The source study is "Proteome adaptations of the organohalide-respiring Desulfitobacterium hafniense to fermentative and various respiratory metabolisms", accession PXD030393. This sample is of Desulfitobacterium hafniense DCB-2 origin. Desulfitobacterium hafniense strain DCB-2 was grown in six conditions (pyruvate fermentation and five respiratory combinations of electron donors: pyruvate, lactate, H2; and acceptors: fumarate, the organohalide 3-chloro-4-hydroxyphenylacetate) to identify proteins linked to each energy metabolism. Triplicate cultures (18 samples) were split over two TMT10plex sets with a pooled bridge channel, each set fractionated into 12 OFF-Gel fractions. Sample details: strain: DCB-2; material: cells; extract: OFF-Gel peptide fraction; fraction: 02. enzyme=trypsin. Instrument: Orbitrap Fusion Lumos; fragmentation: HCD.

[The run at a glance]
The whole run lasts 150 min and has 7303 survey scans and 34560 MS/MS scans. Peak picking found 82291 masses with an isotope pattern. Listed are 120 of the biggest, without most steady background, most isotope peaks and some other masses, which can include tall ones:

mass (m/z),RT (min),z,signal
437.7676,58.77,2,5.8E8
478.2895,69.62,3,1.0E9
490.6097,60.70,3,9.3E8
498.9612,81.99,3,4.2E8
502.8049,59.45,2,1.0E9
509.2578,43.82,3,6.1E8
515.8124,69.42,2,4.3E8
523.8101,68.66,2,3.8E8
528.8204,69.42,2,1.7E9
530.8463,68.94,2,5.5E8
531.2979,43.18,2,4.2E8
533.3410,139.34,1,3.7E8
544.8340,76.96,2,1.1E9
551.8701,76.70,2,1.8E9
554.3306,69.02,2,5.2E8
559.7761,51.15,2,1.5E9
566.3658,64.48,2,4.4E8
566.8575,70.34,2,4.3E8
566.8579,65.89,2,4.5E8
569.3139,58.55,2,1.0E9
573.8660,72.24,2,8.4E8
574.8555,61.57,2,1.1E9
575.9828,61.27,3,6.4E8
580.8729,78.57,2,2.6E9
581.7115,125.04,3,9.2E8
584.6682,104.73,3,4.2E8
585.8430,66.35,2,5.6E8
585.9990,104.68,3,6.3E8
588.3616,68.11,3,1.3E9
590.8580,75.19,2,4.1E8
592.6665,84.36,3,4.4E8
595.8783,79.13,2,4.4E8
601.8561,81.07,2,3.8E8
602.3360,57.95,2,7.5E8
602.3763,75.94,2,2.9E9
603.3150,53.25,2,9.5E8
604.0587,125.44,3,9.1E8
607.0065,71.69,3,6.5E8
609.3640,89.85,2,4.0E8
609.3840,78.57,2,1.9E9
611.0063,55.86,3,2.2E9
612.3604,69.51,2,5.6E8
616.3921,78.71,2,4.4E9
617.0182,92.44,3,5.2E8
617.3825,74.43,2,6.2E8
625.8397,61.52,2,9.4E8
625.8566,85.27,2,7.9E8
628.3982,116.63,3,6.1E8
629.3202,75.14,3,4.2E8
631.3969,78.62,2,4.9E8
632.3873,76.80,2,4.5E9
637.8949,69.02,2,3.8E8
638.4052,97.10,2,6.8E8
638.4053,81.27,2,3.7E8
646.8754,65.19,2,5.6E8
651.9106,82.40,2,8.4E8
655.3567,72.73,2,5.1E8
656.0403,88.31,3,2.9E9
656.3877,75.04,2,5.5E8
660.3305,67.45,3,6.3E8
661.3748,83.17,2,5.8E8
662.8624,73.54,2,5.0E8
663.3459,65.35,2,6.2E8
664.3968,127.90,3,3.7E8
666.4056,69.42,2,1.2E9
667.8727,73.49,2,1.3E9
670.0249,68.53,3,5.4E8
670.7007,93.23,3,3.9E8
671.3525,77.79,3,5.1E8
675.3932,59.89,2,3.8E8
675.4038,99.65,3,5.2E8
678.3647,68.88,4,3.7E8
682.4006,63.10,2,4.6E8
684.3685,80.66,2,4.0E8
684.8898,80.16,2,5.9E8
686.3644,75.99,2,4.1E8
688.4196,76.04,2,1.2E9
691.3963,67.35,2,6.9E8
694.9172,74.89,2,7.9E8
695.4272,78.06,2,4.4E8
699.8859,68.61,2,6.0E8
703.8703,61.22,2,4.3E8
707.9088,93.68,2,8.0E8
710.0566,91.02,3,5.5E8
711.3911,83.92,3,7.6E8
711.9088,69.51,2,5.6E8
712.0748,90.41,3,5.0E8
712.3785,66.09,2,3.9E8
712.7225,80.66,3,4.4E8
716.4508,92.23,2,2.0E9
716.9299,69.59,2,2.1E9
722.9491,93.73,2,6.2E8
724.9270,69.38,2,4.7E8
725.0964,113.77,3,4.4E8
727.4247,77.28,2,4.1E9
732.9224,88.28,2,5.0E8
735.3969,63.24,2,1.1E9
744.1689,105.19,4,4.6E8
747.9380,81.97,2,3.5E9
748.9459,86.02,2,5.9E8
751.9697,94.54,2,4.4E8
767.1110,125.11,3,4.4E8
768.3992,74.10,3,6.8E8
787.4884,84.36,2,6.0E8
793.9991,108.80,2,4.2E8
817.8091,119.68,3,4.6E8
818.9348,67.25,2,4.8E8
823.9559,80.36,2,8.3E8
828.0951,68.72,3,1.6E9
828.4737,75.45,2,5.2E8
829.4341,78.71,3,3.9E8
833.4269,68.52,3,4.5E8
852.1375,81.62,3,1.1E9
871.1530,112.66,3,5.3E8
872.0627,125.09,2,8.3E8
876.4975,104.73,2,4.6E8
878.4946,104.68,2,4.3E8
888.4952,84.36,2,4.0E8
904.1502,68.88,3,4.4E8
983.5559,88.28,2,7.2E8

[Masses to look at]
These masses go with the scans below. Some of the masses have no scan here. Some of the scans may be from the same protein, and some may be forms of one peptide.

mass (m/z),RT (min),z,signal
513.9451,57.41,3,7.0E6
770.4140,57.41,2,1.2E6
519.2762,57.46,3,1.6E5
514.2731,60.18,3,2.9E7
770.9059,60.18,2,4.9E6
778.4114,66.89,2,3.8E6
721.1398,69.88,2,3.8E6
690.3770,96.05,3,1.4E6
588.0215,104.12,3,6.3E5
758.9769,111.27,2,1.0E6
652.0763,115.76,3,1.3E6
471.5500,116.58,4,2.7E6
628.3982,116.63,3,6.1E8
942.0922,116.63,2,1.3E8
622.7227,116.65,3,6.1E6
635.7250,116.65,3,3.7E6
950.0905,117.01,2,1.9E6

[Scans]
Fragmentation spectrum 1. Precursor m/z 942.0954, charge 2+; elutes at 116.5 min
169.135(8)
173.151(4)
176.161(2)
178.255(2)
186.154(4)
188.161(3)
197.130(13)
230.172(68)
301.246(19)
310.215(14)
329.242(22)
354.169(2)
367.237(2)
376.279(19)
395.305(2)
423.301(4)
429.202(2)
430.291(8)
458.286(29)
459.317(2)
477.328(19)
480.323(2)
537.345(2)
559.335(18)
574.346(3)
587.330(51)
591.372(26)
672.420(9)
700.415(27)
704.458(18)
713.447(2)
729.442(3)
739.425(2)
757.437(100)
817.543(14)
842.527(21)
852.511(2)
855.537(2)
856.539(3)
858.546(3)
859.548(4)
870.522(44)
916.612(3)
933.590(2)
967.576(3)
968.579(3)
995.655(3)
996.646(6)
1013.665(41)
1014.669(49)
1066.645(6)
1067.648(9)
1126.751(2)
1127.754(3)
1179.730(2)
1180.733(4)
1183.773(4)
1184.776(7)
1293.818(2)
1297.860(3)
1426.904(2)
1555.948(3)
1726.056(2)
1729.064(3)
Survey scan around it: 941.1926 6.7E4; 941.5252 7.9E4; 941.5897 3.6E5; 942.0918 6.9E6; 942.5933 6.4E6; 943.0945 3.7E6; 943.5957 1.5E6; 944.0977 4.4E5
Candidates, best first:
- (tmt)-VEELGIPVLLNTK(tmt) (99%)
Fragment matches: [(757.437, "b5"), (230.172, "cleaved tag"), (587.330, "b3"), (1014.669, "y7 M+1"), (870.522, "b6"), (1013.665, "y7"), (458.286, "b2"), (700.415, "b4"), (591.372, "y3"), (329.242, "b1"), (842.527, "a6"), (301.246, "a1"), (477.328, "y2"), (376.279, "y1"), (559.335, "a3"), (704.458, "y4"), (817.543, "y5"), (310.215, "internal-IPV"), (197.130, "internal-PV"), (672.420, "a4"), (169.135, "internal-PV-CO"), (430.291, "a2"), (1066.645, "b8"), (996.646, "y7-NH3"), (1183.773, "y9"), (423.301, "internal-IPVL"), (574.346, "y3-NH3"), (968.579, "b7 M+1"), (916.612, "y6"), (967.576, "b7"), (729.442, "a5"), (995.655, "y7-H2O"), (1179.730, "b9"), (429.202, "internal-EELG"), (367.237, "internal-GIPV"), (459.317, "y2-H2O"), (852.511, "b6-H2O"), (739.425, "b5-H2O"), (537.345, "internal-PVLLN"), (1126.751, "y8")]

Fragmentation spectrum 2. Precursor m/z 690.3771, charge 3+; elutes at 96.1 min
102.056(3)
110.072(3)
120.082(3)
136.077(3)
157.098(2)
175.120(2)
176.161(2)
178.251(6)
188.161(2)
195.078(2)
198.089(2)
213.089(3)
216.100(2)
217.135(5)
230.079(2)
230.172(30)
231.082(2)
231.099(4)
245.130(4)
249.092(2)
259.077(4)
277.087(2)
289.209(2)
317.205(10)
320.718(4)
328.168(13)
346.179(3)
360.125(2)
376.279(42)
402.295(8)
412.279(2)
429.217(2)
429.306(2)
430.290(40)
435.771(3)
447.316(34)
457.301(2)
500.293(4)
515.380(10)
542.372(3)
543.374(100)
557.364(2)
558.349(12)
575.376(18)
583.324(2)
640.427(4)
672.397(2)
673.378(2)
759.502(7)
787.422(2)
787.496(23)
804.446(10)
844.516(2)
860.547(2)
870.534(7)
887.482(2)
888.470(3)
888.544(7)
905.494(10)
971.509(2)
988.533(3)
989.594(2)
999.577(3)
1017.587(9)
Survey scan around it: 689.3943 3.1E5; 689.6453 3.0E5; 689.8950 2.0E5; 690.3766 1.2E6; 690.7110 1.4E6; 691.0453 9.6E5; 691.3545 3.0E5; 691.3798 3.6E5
Candidates, best first:
- (tmt)-SLLPFTEM(ox)TNDQAK(tmt) (99%)
Fragment matches: [(543.374, "b3"), (376.279, "y1"), (430.290, "b2"), (447.316, "y2"), (230.172, "cleaved tag"), (787.496, "b5"), (575.376, "y3"), (328.168, "internal-PFT-H2O"), (558.349, "y3-NH3"), (905.494, "y6"), (804.446, "y5"), (515.380, "a3"), (317.205, "b1"), (1017.587, "b7"), (402.295, "a2"), (888.544, "b6"), (759.502, "a5"), (870.534, "b6-H2O"), (217.135, "internal-PF-CO"), (640.427, "b4"), (245.130, "internal-PF"), (259.077, "internal-EM(ox)-H2O"), (231.099, "internal-TE"), (102.056, "immonium E"), (988.533, "y7-CH4SO"), (213.089, "internal-TE-H2O"), (120.082, "immonium F"), (999.577, "b7-H2O"), (888.470, "y6-NH3"), (346.179, "internal-PFT"), (787.422, "y5-NH3"), (673.378, "y4-NH3"), (249.092, "internal-M(ox)T"), (672.397, "y4-H2O"), (277.087, "internal-EM(ox)"), (860.547, "a6"), (429.306, "y2-H2O"), (231.082, "internal-M(ox)T-H2O"), (412.279, "b2-H2O"), (216.100, "internal-TN"), (887.482, "y6-H2O"), (198.089, "internal-TN-H2O"), (289.209, "a1"), (989.594, "a7"), (557.364, "y3-H2O"), (230.079, "internal-ND")]

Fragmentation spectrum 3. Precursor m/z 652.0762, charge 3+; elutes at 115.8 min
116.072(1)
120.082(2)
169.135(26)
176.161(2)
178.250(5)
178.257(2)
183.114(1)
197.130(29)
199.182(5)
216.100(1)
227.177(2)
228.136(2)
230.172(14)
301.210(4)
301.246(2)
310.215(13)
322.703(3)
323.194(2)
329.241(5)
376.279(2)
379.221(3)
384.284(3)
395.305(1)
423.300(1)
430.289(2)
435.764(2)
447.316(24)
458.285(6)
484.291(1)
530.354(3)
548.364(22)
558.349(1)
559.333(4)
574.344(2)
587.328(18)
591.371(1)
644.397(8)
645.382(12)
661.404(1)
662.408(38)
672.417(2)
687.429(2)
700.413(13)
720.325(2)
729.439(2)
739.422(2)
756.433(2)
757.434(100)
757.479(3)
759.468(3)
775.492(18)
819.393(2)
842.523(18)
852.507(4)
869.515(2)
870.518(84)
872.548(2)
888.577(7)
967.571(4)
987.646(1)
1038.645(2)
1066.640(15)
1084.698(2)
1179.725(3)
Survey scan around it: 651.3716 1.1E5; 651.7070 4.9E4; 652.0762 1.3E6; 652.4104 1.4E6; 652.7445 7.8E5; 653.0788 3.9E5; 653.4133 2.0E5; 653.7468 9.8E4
Against scan 1, this peptide measures about 71.03 Da heavier. Shared peaks include scan 1's b2, b3, b4, b5, b6, b7, b8 and b9. Moved by the same mass: that scan's y1 to 447.316 (y2 here), y2 to 548.364 (y3 here), y3 to 662.408 (y4 here), y4 to 775.492 (y5 here), y5 to 888.577 (y6 here).
Candidates, best first:
- (tmt)-VEELGIPVLLNTK(tmt)A (99%)
Fragment matches: [(757.434, "b5"), (870.518, "b6"), (662.408, "y4"), (197.130, "internal-PV"), (169.135, "internal-PV-CO"), (447.316, "y2"), (548.364, "y3"), (775.492, "y5"), (842.523, "a6"), (587.328, "b3"), (1066.640, "b8"), (230.172, "cleaved tag"), (310.215, "internal-IPV"), (700.413, "b4"), (645.382, "y4-NH3"), (644.397, "y4-H2O"), (888.577, "y6"), (458.285, "b2"), (199.182, "internal-LL-CO"), (329.241, "b1"), (967.571, "b7"), (559.333, "a3"), (852.507, "b6-H2O"), (757.479, "y5-H2O"), (530.354, "y3-H2O"), (1179.725, "b9"), (322.703, "y4-H2O 2+"), (672.417, "a4"), (739.422, "b5-H2O"), (1084.698, "y8"), (301.246, "a1"), (227.177, "internal-LL"), (1038.645, "a8"), (729.439, "a5"), (228.136, "internal-LN"), (323.194, "y4-NH3 2+"), (430.289, "a2"), (216.100, "internal-NT"), (987.646, "y7"), (423.300, "internal-IPVL")]

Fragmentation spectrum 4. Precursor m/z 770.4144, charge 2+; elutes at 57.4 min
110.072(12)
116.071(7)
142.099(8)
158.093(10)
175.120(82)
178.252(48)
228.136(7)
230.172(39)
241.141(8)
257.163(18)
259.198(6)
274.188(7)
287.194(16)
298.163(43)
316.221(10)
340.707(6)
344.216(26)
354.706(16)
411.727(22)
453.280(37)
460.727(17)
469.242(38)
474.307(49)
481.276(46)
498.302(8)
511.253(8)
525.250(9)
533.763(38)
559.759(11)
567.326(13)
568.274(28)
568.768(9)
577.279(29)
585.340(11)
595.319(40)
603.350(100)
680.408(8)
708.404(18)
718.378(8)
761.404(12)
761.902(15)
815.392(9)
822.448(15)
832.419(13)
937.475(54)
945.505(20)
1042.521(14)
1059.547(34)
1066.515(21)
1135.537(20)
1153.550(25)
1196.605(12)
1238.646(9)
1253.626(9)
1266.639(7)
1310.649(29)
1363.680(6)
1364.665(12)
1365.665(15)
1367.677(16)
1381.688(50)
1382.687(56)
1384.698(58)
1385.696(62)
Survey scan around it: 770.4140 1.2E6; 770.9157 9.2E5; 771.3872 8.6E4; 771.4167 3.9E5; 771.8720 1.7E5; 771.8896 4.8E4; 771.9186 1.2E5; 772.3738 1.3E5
Candidates, best first:
- (tmt)-GGHNLNDESLVR (99%)
Fragment matches: [(603.350, "y5"), (175.120, "y1"), (937.475, "b7"), (474.307, "y4"), (481.276, "b3"), (595.319, "b4"), (230.172, "cleaved tag"), (469.242, "b7 2+"), (533.763, "b8 2+"), (453.280, "a3"), (1059.547, "y9"), (577.279, "b9 2+"), (568.274, "b9-H2O 2+"), (344.216, "b2"), (1153.550, "b9"), (411.727, "b6 2+"), (1066.515, "b8"), (945.505, "y8"), (1135.537, "b9-H2O"), (708.404, "b5"), (257.163, "y2-NH3"), (460.727, "b7-NH3 2+"), (287.194, "b1"), (761.902, "precursor-NH3 2+"), (822.448, "b6"), (1042.521, "y9-NH3"), (567.326, "a4"), (832.419, "y7"), (110.072, "immonium H"), (761.404, "precursor-H2O 2+"), (1196.605, "y10"), (585.340, "y5-H2O"), (158.093, "y1-NH3"), (316.221, "a2"), (568.768, "b9-NH3 2+"), (815.392, "y7-NH3"), (1253.626, "y11"), (1238.646, "a10"), (525.250, "b8-NH3 2+"), (680.408, "a5"), (718.378, "y6"), (1266.639, "b10"), (274.188, "y2"), (228.136, "internal-NL"), (259.198, "a1")]

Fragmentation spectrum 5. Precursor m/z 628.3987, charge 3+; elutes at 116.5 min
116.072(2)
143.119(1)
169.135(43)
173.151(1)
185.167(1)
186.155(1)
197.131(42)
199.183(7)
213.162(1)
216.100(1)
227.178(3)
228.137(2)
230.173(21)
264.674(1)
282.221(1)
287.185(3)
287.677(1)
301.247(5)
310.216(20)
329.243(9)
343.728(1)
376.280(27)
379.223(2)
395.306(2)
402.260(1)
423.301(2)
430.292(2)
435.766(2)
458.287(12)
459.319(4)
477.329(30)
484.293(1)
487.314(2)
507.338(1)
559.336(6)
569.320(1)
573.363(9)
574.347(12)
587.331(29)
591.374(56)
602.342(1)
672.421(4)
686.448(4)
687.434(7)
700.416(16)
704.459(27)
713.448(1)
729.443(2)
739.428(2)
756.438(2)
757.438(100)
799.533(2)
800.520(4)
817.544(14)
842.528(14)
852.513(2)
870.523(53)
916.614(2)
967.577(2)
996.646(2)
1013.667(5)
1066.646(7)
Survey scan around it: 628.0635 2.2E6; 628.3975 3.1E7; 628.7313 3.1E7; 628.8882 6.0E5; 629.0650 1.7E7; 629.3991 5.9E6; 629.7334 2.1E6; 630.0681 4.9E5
The same neutral mass as scan 1, in a different charge state and at about the same time. Recurring here: scan 1's b8, y1, y2, y3, y4, y5, y6 and y7.
Candidates, best first:
- (tmt)-VEELGIPVLLNTK(tmt) (99%)
Fragment matches: [(757.438, "b5"), (591.374, "y3"), (870.523, "b6"), (169.135, "internal-PV-CO"), (197.131, "internal-PV"), (477.329, "y2"), (587.331, "b3"), (704.459, "y4"), (376.280, "y1"), (230.173, "cleaved tag"), (310.216, "internal-IPV"), (700.416, "b4"), (817.544, "y5"), (842.528, "a6"), (574.347, "y3-NH3"), (458.287, "b2"), (573.363, "y3-H2O"), (329.243, "b1"), (199.183, "internal-LL-CO"), (687.434, "y4-NH3"), (1066.646, "b8"), (559.336, "a3"), (301.247, "a1"), (1013.667, "y7"), (800.520, "y5-NH3"), (459.319, "y2-H2O"), (672.421, "a4"), (686.448, "y4-H2O"), (287.185, "y3-H2O 2+"), (227.178, "internal-LL"), (916.614, "y6"), (852.513, "b6-H2O"), (430.292, "a2"), (739.428, "b5-H2O"), (967.577, "b7"), (729.443, "a5"), (423.301, "internal-IPVL"), (799.533, "y5-H2O"), (228.137, "internal-LN"), (996.646, "y7-NH3"), (507.338, "y7 2+"), (216.100, "internal-NT"), (185.167, "internal-VL-CO"), (343.728, "y4-H2O 2+"), (569.320, "b3-H2O"), (213.162, "internal-VL"), (287.677, "y3-NH3 2+")]

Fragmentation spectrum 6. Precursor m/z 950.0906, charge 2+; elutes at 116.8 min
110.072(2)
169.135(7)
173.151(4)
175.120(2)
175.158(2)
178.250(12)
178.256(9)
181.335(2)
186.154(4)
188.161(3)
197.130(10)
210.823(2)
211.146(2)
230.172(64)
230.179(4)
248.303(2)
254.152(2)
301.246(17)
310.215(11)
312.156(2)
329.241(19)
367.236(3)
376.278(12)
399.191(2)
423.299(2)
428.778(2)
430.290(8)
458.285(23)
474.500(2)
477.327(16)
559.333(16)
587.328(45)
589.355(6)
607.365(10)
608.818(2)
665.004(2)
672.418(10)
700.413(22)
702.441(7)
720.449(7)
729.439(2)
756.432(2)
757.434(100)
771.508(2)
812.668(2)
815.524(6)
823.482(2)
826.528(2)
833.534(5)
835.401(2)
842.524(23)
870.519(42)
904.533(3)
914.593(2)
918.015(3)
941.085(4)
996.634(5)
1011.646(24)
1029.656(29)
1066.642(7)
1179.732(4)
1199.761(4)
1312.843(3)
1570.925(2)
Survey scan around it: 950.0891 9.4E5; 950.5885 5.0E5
Candidates, best first: no reliable match

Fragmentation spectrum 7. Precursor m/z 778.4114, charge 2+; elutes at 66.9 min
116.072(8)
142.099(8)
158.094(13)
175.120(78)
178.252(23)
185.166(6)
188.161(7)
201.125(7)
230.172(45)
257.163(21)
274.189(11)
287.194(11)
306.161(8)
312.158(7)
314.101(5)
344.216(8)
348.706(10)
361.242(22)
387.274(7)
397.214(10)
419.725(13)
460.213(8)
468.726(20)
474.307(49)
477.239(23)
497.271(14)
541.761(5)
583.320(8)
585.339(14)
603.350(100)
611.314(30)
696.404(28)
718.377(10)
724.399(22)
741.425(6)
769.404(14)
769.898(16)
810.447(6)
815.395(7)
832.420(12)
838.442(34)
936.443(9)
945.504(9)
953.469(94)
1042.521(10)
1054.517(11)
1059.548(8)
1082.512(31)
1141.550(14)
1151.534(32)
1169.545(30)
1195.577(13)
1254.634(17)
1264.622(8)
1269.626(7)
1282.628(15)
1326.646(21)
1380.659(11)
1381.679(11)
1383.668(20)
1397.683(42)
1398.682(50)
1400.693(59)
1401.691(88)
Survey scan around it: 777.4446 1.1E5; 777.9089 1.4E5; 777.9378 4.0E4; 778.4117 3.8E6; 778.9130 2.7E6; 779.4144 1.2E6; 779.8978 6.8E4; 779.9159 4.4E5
Relative to scan 4, this peptide measures about 15.99 Da heavier. The peaks in common include that scan's y1, y2, y4, y5, y6, y7, y8 and y9. Moved by the same mass, divided by the ion's charge: scan 4's b3 to 497.271, b4 to 611.314, b5 to 724.399, b6 to 838.442, b6 2+ to 419.725.
Candidates, best first:
- (tmt)-GGH(ox)NLNDESLVR (90%)
Fragment matches: [(603.350, "y5"), (953.469, "b7"), (175.120, "y1"), (474.307, "y4"), (230.172, "cleaved tag"), (838.442, "b6"), (1151.534, "b9-H2O"), (1082.512, "b8"), (611.314, "b4"), (1169.545, "b9"), (696.404, "a5"), (477.239, "b7 2+"), (724.399, "b5"), (257.163, "y2-NH3"), (468.726, "b7-NH3 2+"), (1254.634, "a10"), (769.898, "precursor-NH3 2+"), (1282.628, "b10"), (585.339, "y5-H2O"), (1141.550, "a9"), (769.404, "precursor-H2O 2+"), (497.271, "b3"), (1195.577, "y10-NH3"), (158.094, "y1-NH3"), (419.725, "b6 2+"), (832.420, "y7"), (1054.517, "a8"), (274.189, "y2"), (287.194, "b1"), (718.377, "y6"), (1042.521, "y9-NH3"), (936.443, "b7-NH3"), (945.504, "y8"), (1059.548, "y9"), (583.320, "a4"), (344.216, "b2"), (1264.622, "b10-H2O"), (1269.626, "y11"), (815.395, "y7-NH3"), (387.274, "y3"), (201.125, "internal-SL"), (810.447, "a6"), (541.761, "b8 2+")]

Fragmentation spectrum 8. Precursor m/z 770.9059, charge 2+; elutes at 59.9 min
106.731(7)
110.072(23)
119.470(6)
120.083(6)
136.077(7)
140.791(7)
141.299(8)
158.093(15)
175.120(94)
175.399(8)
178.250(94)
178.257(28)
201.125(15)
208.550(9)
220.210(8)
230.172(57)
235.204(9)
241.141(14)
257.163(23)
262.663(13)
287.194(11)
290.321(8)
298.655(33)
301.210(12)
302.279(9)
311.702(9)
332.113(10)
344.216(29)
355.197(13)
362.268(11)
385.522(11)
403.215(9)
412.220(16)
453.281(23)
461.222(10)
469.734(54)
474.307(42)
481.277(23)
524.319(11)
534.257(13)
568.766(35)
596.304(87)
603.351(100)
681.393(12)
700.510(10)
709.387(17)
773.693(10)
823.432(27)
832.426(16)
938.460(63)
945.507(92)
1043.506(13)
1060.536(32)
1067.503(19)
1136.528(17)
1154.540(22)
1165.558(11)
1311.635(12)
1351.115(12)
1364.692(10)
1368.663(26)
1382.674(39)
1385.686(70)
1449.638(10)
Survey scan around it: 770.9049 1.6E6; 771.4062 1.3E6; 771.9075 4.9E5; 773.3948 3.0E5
Relative to scan 4, the neutral mass is about 0.98 Da heavier. The peaks in common include scan 4's b1, b2, b3, y1, y4, y5, y7 and y8. Shifted by that mass, divided by the ion's charge: that scan's b4 to 596.304, b5 to 709.387, b6 to 823.432, b6 2+ to 412.220, b7 to 938.460.
Candidates, best first:
- (tmt)-GGHN(deam)LNDESLVR (99%)
Fragment matches: [(603.351, "y5"), (175.120, "y1"), (945.507, "y8"), (596.304, "b4"), (938.460, "b7"), (230.172, "cleaved tag"), (469.734, "b7 2+"), (474.307, "y4"), (568.766, "b9-H2O 2+"), (1060.536, "y9"), (344.216, "b2"), (823.432, "b6"), (257.163, "y2-NH3"), (453.281, "a3"), (110.072, "immonium H"), (481.277, "b3"), (1154.540, "b9"), (1067.503, "b8"), (1136.528, "b9-H2O"), (709.387, "b5"), (412.220, "b6 2+"), (832.426, "y7"), (158.093, "y1-NH3"), (201.125, "internal-SL"), (534.257, "b8 2+"), (1043.506, "y9-NH3"), (681.393, "a5"), (287.194, "b1"), (461.222, "b7-NH3 2+"), (332.113, "internal-DES"), (403.215, "b6-H2O 2+")]

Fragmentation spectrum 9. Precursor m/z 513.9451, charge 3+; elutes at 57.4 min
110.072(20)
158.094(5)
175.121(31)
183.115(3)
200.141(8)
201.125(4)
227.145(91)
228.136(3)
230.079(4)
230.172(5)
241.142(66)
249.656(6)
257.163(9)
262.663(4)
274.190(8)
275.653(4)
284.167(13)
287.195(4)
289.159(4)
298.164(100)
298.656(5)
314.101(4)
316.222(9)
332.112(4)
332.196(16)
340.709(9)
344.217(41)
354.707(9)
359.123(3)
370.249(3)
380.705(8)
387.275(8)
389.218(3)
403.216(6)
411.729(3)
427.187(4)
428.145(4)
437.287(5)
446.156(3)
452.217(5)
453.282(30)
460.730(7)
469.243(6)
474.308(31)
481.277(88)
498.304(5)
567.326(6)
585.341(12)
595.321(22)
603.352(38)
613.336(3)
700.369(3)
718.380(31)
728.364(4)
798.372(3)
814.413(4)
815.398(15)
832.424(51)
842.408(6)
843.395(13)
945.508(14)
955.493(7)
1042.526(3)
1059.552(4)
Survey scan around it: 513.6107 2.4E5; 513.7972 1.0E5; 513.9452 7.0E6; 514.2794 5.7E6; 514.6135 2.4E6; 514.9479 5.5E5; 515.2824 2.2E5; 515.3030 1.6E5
Same neutral mass as scan 4, in a different charge state and at about the same time. The peaks in common include that scan's y1, y2, y4, y5, y6, y7, y8 and y9.
Candidates, best first:
- (tmt)-GGHNLNDESLVR (99%)
Fragment matches: [(298.164, "b4 2+"), (481.277, "b3"), (241.142, "b3 2+"), (832.424, "y7"), (344.217, "b2"), (603.352, "y5"), (175.121, "y1"), (474.308, "y4"), (718.380, "y6"), (453.282, "a3"), (595.321, "b4"), (110.072, "immonium H"), (815.398, "y7-NH3"), (945.508, "y8"), (585.341, "y5-H2O"), (257.163, "y2-NH3"), (354.707, "b5 2+"), (316.222, "a2"), (200.141, "internal-NL-CO"), (274.190, "y2"), (387.275, "y3"), (460.730, "b7-NH3 2+"), (403.216, "b6-NH3 2+"), (567.326, "a4"), (469.243, "b7 2+"), (230.172, "cleaved tag"), (158.094, "y1-NH3"), (289.159, "b4-H2O 2+"), (314.101, "internal-DES-H2O"), (1059.552, "y9"), (287.195, "b1"), (332.112, "internal-DES"), (230.079, "internal-ND"), (201.125, "internal-SL"), (814.413, "y7-H2O"), (446.156, "internal-NDES"), (1042.526, "y9-NH3"), (411.729, "b6 2+"), (700.369, "y6-H2O"), (359.123, "internal-NDE"), (183.115, "internal-SL-H2O"), (370.249, "y3-NH3"), (228.136, "internal-NL")]

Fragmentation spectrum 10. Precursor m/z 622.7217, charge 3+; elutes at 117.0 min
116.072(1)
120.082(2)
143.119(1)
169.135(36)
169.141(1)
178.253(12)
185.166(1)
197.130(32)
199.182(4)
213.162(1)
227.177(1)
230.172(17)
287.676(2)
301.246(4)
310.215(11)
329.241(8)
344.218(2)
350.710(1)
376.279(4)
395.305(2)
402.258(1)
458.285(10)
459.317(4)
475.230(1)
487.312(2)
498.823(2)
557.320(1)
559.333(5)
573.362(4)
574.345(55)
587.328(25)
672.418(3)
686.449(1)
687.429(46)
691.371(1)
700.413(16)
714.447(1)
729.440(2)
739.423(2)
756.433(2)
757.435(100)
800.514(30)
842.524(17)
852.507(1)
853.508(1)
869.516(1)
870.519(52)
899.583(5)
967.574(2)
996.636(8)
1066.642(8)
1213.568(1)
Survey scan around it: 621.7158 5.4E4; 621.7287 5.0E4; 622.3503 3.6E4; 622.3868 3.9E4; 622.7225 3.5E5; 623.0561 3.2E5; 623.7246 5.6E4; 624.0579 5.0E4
Relative to scan 5, this peptide measures about 17.03 Da lighter. Recurring here: scan 5's b2, b3, b4, b5, b6, b7, b8 and y1. Moved by the same mass: that scan's y3 to 574.345, y4 to 687.429, y5 to 800.514, y6 to 899.583, y7 to 996.636.
Candidates, best first:
- (tmt)-VEELGIPVLLN(-nh3)TK(tmt) (75%)
Fragment matches: [(757.435, "b5"), (574.345, "y3"), (870.519, "b6"), (687.429, "y4"), (169.135, "internal-PV-CO"), (197.130, "internal-PV"), (800.514, "y5"), (587.328, "b3"), (842.524, "a6"), (230.172, "cleaved tag"), (700.413, "b4"), (310.215, "internal-IPV"), (458.285, "b2"), (996.636, "y7"), (1066.642, "b8"), (329.241, "b1"), (899.583, "y6"), (559.333, "a3"), (459.317, "y2-H2O"), (301.246, "a1"), (376.279, "y1"), (199.182, "internal-LL-CO"), (672.418, "a4"), (739.423, "b5-H2O"), (287.676, "y3 2+"), (729.440, "a5"), (967.574, "b7"), (498.823, "y7 2+"), (344.218, "y4 2+"), (227.177, "internal-LL"), (185.166, "internal-VL-CO"), (213.162, "internal-VL"), (852.507, "b6-H2O"), (557.320, "y3-NH3")]

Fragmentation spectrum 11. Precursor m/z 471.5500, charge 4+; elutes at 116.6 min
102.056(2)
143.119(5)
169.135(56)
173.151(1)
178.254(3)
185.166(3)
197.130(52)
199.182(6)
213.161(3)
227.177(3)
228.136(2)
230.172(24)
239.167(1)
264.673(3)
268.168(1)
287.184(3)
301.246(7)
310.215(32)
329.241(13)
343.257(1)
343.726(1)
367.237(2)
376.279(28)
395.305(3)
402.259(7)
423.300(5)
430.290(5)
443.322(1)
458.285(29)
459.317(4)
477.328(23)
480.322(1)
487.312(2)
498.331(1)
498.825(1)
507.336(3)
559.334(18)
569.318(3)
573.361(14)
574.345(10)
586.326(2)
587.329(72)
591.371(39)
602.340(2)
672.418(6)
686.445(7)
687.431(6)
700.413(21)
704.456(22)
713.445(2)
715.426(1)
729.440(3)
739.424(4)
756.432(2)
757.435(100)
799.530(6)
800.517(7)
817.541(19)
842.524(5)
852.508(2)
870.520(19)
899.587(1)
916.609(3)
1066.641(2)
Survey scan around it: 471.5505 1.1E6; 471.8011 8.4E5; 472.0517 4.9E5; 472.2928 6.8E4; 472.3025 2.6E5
Same neutral mass as scan 5, at another charge and at about the same time. Recurring here: that scan's b8, y1, y2, y3, y4, y5, y6 and y7 2+.
Candidates, best first:
- (tmt)-VEELGIPVLLNTK(tmt) (99%)
Fragment matches: [(757.435, "b5"), (587.329, "b3"), (169.135, "internal-PV-CO"), (197.130, "internal-PV"), (591.371, "y3"), (310.215, "internal-IPV"), (458.285, "b2"), (376.279, "y1"), (230.172, "cleaved tag"), (477.328, "y2"), (704.456, "y4"), (700.413, "b4"), (817.541, "y5"), (870.520, "b6"), (559.334, "a3"), (573.361, "y3-H2O"), (329.241, "b1"), (574.345, "y3-NH3"), (686.445, "y4-H2O"), (301.246, "a1"), (800.517, "y5-NH3"), (199.182, "internal-LL-CO"), (799.530, "y5-H2O"), (687.431, "y4-NH3"), (672.418, "a4"), (842.524, "a6"), (430.290, "a2"), (423.300, "internal-IPVL"), (459.317, "y2-H2O"), (739.424, "b5-H2O"), (287.184, "y3-H2O 2+"), (185.166, "internal-VL-CO"), (213.161, "internal-VL"), (916.609, "y6"), (507.336, "y7 2+"), (729.440, "a5"), (569.318, "b3-H2O"), (227.177, "internal-LL"), (1066.641, "b8"), (102.056, "immonium E"), (852.508, "b6-H2O"), (228.136, "internal-LN"), (367.237, "internal-GIPV"), (343.726, "y4-H2O 2+"), (498.331, "y7-H2O 2+"), (899.587, "y6-NH3"), (498.825, "y7-NH3 2+"), (239.167, "y2 2+"), (268.168, "internal-GIP")]

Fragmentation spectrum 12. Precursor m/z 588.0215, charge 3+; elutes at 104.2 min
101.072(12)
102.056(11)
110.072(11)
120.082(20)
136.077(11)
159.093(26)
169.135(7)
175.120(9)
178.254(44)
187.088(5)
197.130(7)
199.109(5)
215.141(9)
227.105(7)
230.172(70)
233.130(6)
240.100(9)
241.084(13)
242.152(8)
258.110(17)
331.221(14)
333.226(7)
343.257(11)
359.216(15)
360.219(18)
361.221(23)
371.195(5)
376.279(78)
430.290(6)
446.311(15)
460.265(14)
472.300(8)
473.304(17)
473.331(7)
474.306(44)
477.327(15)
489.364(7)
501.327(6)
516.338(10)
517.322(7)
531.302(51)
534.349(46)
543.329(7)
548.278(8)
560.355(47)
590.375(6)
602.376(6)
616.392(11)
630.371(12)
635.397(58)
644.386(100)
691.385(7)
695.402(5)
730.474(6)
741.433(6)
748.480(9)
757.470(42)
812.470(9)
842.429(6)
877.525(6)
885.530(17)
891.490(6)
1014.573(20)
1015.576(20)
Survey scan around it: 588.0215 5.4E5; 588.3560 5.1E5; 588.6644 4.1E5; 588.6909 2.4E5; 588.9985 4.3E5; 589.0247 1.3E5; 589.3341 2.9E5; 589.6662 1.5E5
Candidates, best first:
- (tmt)-TEAIIQEITGTK(tmt) (99%)
Fragment matches: [(644.386, "b4"), (376.279, "y1"), (230.172, "cleaved tag"), (635.397, "y4"), (531.302, "b3"), (534.349, "y3"), (757.470, "b5"), (1015.576, "b7 M+1"), (1014.573, "b7"), (885.530, "b6"), (258.110, "internal-QE"), (477.327, "y2"), (460.265, "b2"), (331.221, "b1"), (101.072, "immonium Q"), (616.392, "a4"), (102.056, "immonium E"), (516.338, "y3-H2O"), (215.141, "internal-IT"), (748.480, "y5"), (240.100, "internal-QE-H2O"), (242.152, "internal-IQ"), (517.322, "y3-NH3"), (197.130, "internal-IT-H2O"), (730.474, "y5-H2O"), (877.525, "y6"), (371.195, "internal-IQE")]

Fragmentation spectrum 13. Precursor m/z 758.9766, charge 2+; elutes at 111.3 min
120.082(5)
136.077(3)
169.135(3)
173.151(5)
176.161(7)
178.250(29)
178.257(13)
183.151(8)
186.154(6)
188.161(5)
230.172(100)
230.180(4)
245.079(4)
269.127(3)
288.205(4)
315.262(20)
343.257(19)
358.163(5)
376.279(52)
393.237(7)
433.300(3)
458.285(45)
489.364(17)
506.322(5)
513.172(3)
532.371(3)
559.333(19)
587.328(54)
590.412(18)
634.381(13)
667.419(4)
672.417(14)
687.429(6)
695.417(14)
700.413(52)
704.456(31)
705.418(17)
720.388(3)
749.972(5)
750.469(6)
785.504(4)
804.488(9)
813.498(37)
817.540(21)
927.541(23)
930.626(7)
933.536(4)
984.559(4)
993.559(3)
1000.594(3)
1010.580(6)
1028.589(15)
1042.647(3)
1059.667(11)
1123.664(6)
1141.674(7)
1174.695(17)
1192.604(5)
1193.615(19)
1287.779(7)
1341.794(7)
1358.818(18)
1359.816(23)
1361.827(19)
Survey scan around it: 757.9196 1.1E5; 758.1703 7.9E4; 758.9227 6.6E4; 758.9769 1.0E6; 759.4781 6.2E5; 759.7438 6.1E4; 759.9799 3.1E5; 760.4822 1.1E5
Candidates, best first:
- (tmt)-IDELINTIK(tmt) (99%)
Fragment matches: [(230.172, "cleaved tag"), (587.328, "b3"), (700.413, "b4"), (376.279, "y1"), (458.285, "b2"), (813.498, "b5"), (704.456, "y4"), (927.541, "b6"), (817.540, "y5"), (315.262, "a1"), (343.257, "b1"), (559.333, "a3"), (590.412, "y3"), (489.364, "y2"), (1174.695, "y8"), (1028.589, "b7"), (672.417, "a4"), (1059.667, "y7"), (1141.674, "b8"), (930.626, "y6"), (687.429, "y4-NH3"), (1010.580, "b7-H2O"), (1123.664, "b8-H2O"), (750.469, "precursor-NH3 2+"), (749.972, "precursor-H2O 2+"), (358.163, "internal-DEL"), (785.504, "a5"), (245.079, "internal-DE"), (1000.594, "a7"), (1042.647, "y7-NH3")]

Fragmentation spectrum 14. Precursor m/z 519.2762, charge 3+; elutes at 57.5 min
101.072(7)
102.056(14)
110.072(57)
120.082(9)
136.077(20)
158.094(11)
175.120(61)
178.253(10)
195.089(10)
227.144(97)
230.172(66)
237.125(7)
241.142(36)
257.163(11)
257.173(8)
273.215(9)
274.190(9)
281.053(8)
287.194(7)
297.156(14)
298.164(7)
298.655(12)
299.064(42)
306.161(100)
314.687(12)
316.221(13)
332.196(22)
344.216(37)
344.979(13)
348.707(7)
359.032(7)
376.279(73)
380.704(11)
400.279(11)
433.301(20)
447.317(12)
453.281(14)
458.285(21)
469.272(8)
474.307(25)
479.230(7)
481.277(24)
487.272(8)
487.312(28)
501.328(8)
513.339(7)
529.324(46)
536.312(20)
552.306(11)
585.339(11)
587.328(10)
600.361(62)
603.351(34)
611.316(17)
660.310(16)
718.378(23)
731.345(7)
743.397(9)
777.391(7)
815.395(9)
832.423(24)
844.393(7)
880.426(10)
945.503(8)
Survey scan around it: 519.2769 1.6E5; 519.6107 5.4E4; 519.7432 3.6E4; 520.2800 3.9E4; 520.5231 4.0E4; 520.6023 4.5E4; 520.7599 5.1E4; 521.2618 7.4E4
Candidates, best first: no confident match

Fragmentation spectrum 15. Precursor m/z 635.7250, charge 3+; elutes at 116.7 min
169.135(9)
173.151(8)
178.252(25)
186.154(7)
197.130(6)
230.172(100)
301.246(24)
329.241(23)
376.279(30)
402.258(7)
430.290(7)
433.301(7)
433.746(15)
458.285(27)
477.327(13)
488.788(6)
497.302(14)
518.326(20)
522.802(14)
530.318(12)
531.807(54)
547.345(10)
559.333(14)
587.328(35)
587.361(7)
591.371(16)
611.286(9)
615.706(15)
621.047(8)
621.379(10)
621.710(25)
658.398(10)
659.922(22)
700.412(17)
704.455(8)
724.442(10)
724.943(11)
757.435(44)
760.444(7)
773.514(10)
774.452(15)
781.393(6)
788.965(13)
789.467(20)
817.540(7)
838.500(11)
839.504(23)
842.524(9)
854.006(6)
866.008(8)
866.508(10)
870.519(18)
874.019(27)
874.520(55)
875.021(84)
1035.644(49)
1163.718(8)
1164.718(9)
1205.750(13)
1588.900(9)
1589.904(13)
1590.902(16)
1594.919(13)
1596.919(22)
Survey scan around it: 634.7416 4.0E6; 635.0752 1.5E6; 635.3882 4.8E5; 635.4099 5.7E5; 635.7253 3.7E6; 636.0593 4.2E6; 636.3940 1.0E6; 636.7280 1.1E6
Candidates, best first: unidentified

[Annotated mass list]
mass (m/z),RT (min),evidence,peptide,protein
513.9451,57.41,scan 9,(tmt)-GGHNLNDESLVR,Urocanate reductase (B8FUP4)
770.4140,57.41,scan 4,(tmt)-GGHNLNDESLVR,Urocanate reductase (B8FUP4)
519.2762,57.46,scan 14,unknown,-
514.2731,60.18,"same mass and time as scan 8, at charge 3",(tmt)-GGHN(deam)LNDESLVR,Urocanate reductase (B8FUP4)
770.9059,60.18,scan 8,(tmt)-GGHN(deam)LNDESLVR,Urocanate reductase (B8FUP4)
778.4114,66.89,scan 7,(tmt)-GGH(ox)NLNDESLVR,Urocanate reductase (B8FUP4)
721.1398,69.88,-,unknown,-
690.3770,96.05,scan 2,(tmt)-SLLPFTEM(ox)TNDQAK(tmt),Methyl-accepting chemotaxis sensory transducer (B8FZV8)
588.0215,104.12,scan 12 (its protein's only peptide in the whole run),(tmt)-TEAIIQEITGTK(tmt),Polysaccharide deacetylase (B8FQZ9) (rests on one peptide)
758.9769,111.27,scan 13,(tmt)-IDELINTIK(tmt),Methyl-accepting chemotaxis sensory transducer (B8FZV8)
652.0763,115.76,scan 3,(tmt)-VEELGIPVLLNTK(tmt)A,Urocanate reductase (B8FUP4)
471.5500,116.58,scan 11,(tmt)-VEELGIPVLLNTK(tmt),Urocanate reductase (B8FUP4)
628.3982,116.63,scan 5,(tmt)-VEELGIPVLLNTK(tmt),Urocanate reductase (B8FUP4)
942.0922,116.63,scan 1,(tmt)-VEELGIPVLLNTK(tmt),Urocanate reductase (B8FUP4)
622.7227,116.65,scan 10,(tmt)-VEELGIPVLLN(-nh3)TK(tmt) (uncertain),"Urocanate reductase (B8FUP4), if the peptide is right"
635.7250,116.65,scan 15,unknown,-
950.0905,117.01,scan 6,unknown,-

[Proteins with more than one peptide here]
- Scans 1, 3, 4, 5, 7, 8, 9 and 11: 3 peptides of Urocanate reductase (Dhaf_4309, B8FUP4). These scans cover residues 116-127 and 182-195 of its 598 residues. Scan 10 may belong here too.
- Scans 2 and 13: 2 peptides of Methyl-accepting chemotaxis sensory transducer (Dhaf_1122, B8FZV8). These scans cover residues 124-137 and 268-276 of its 396 residues.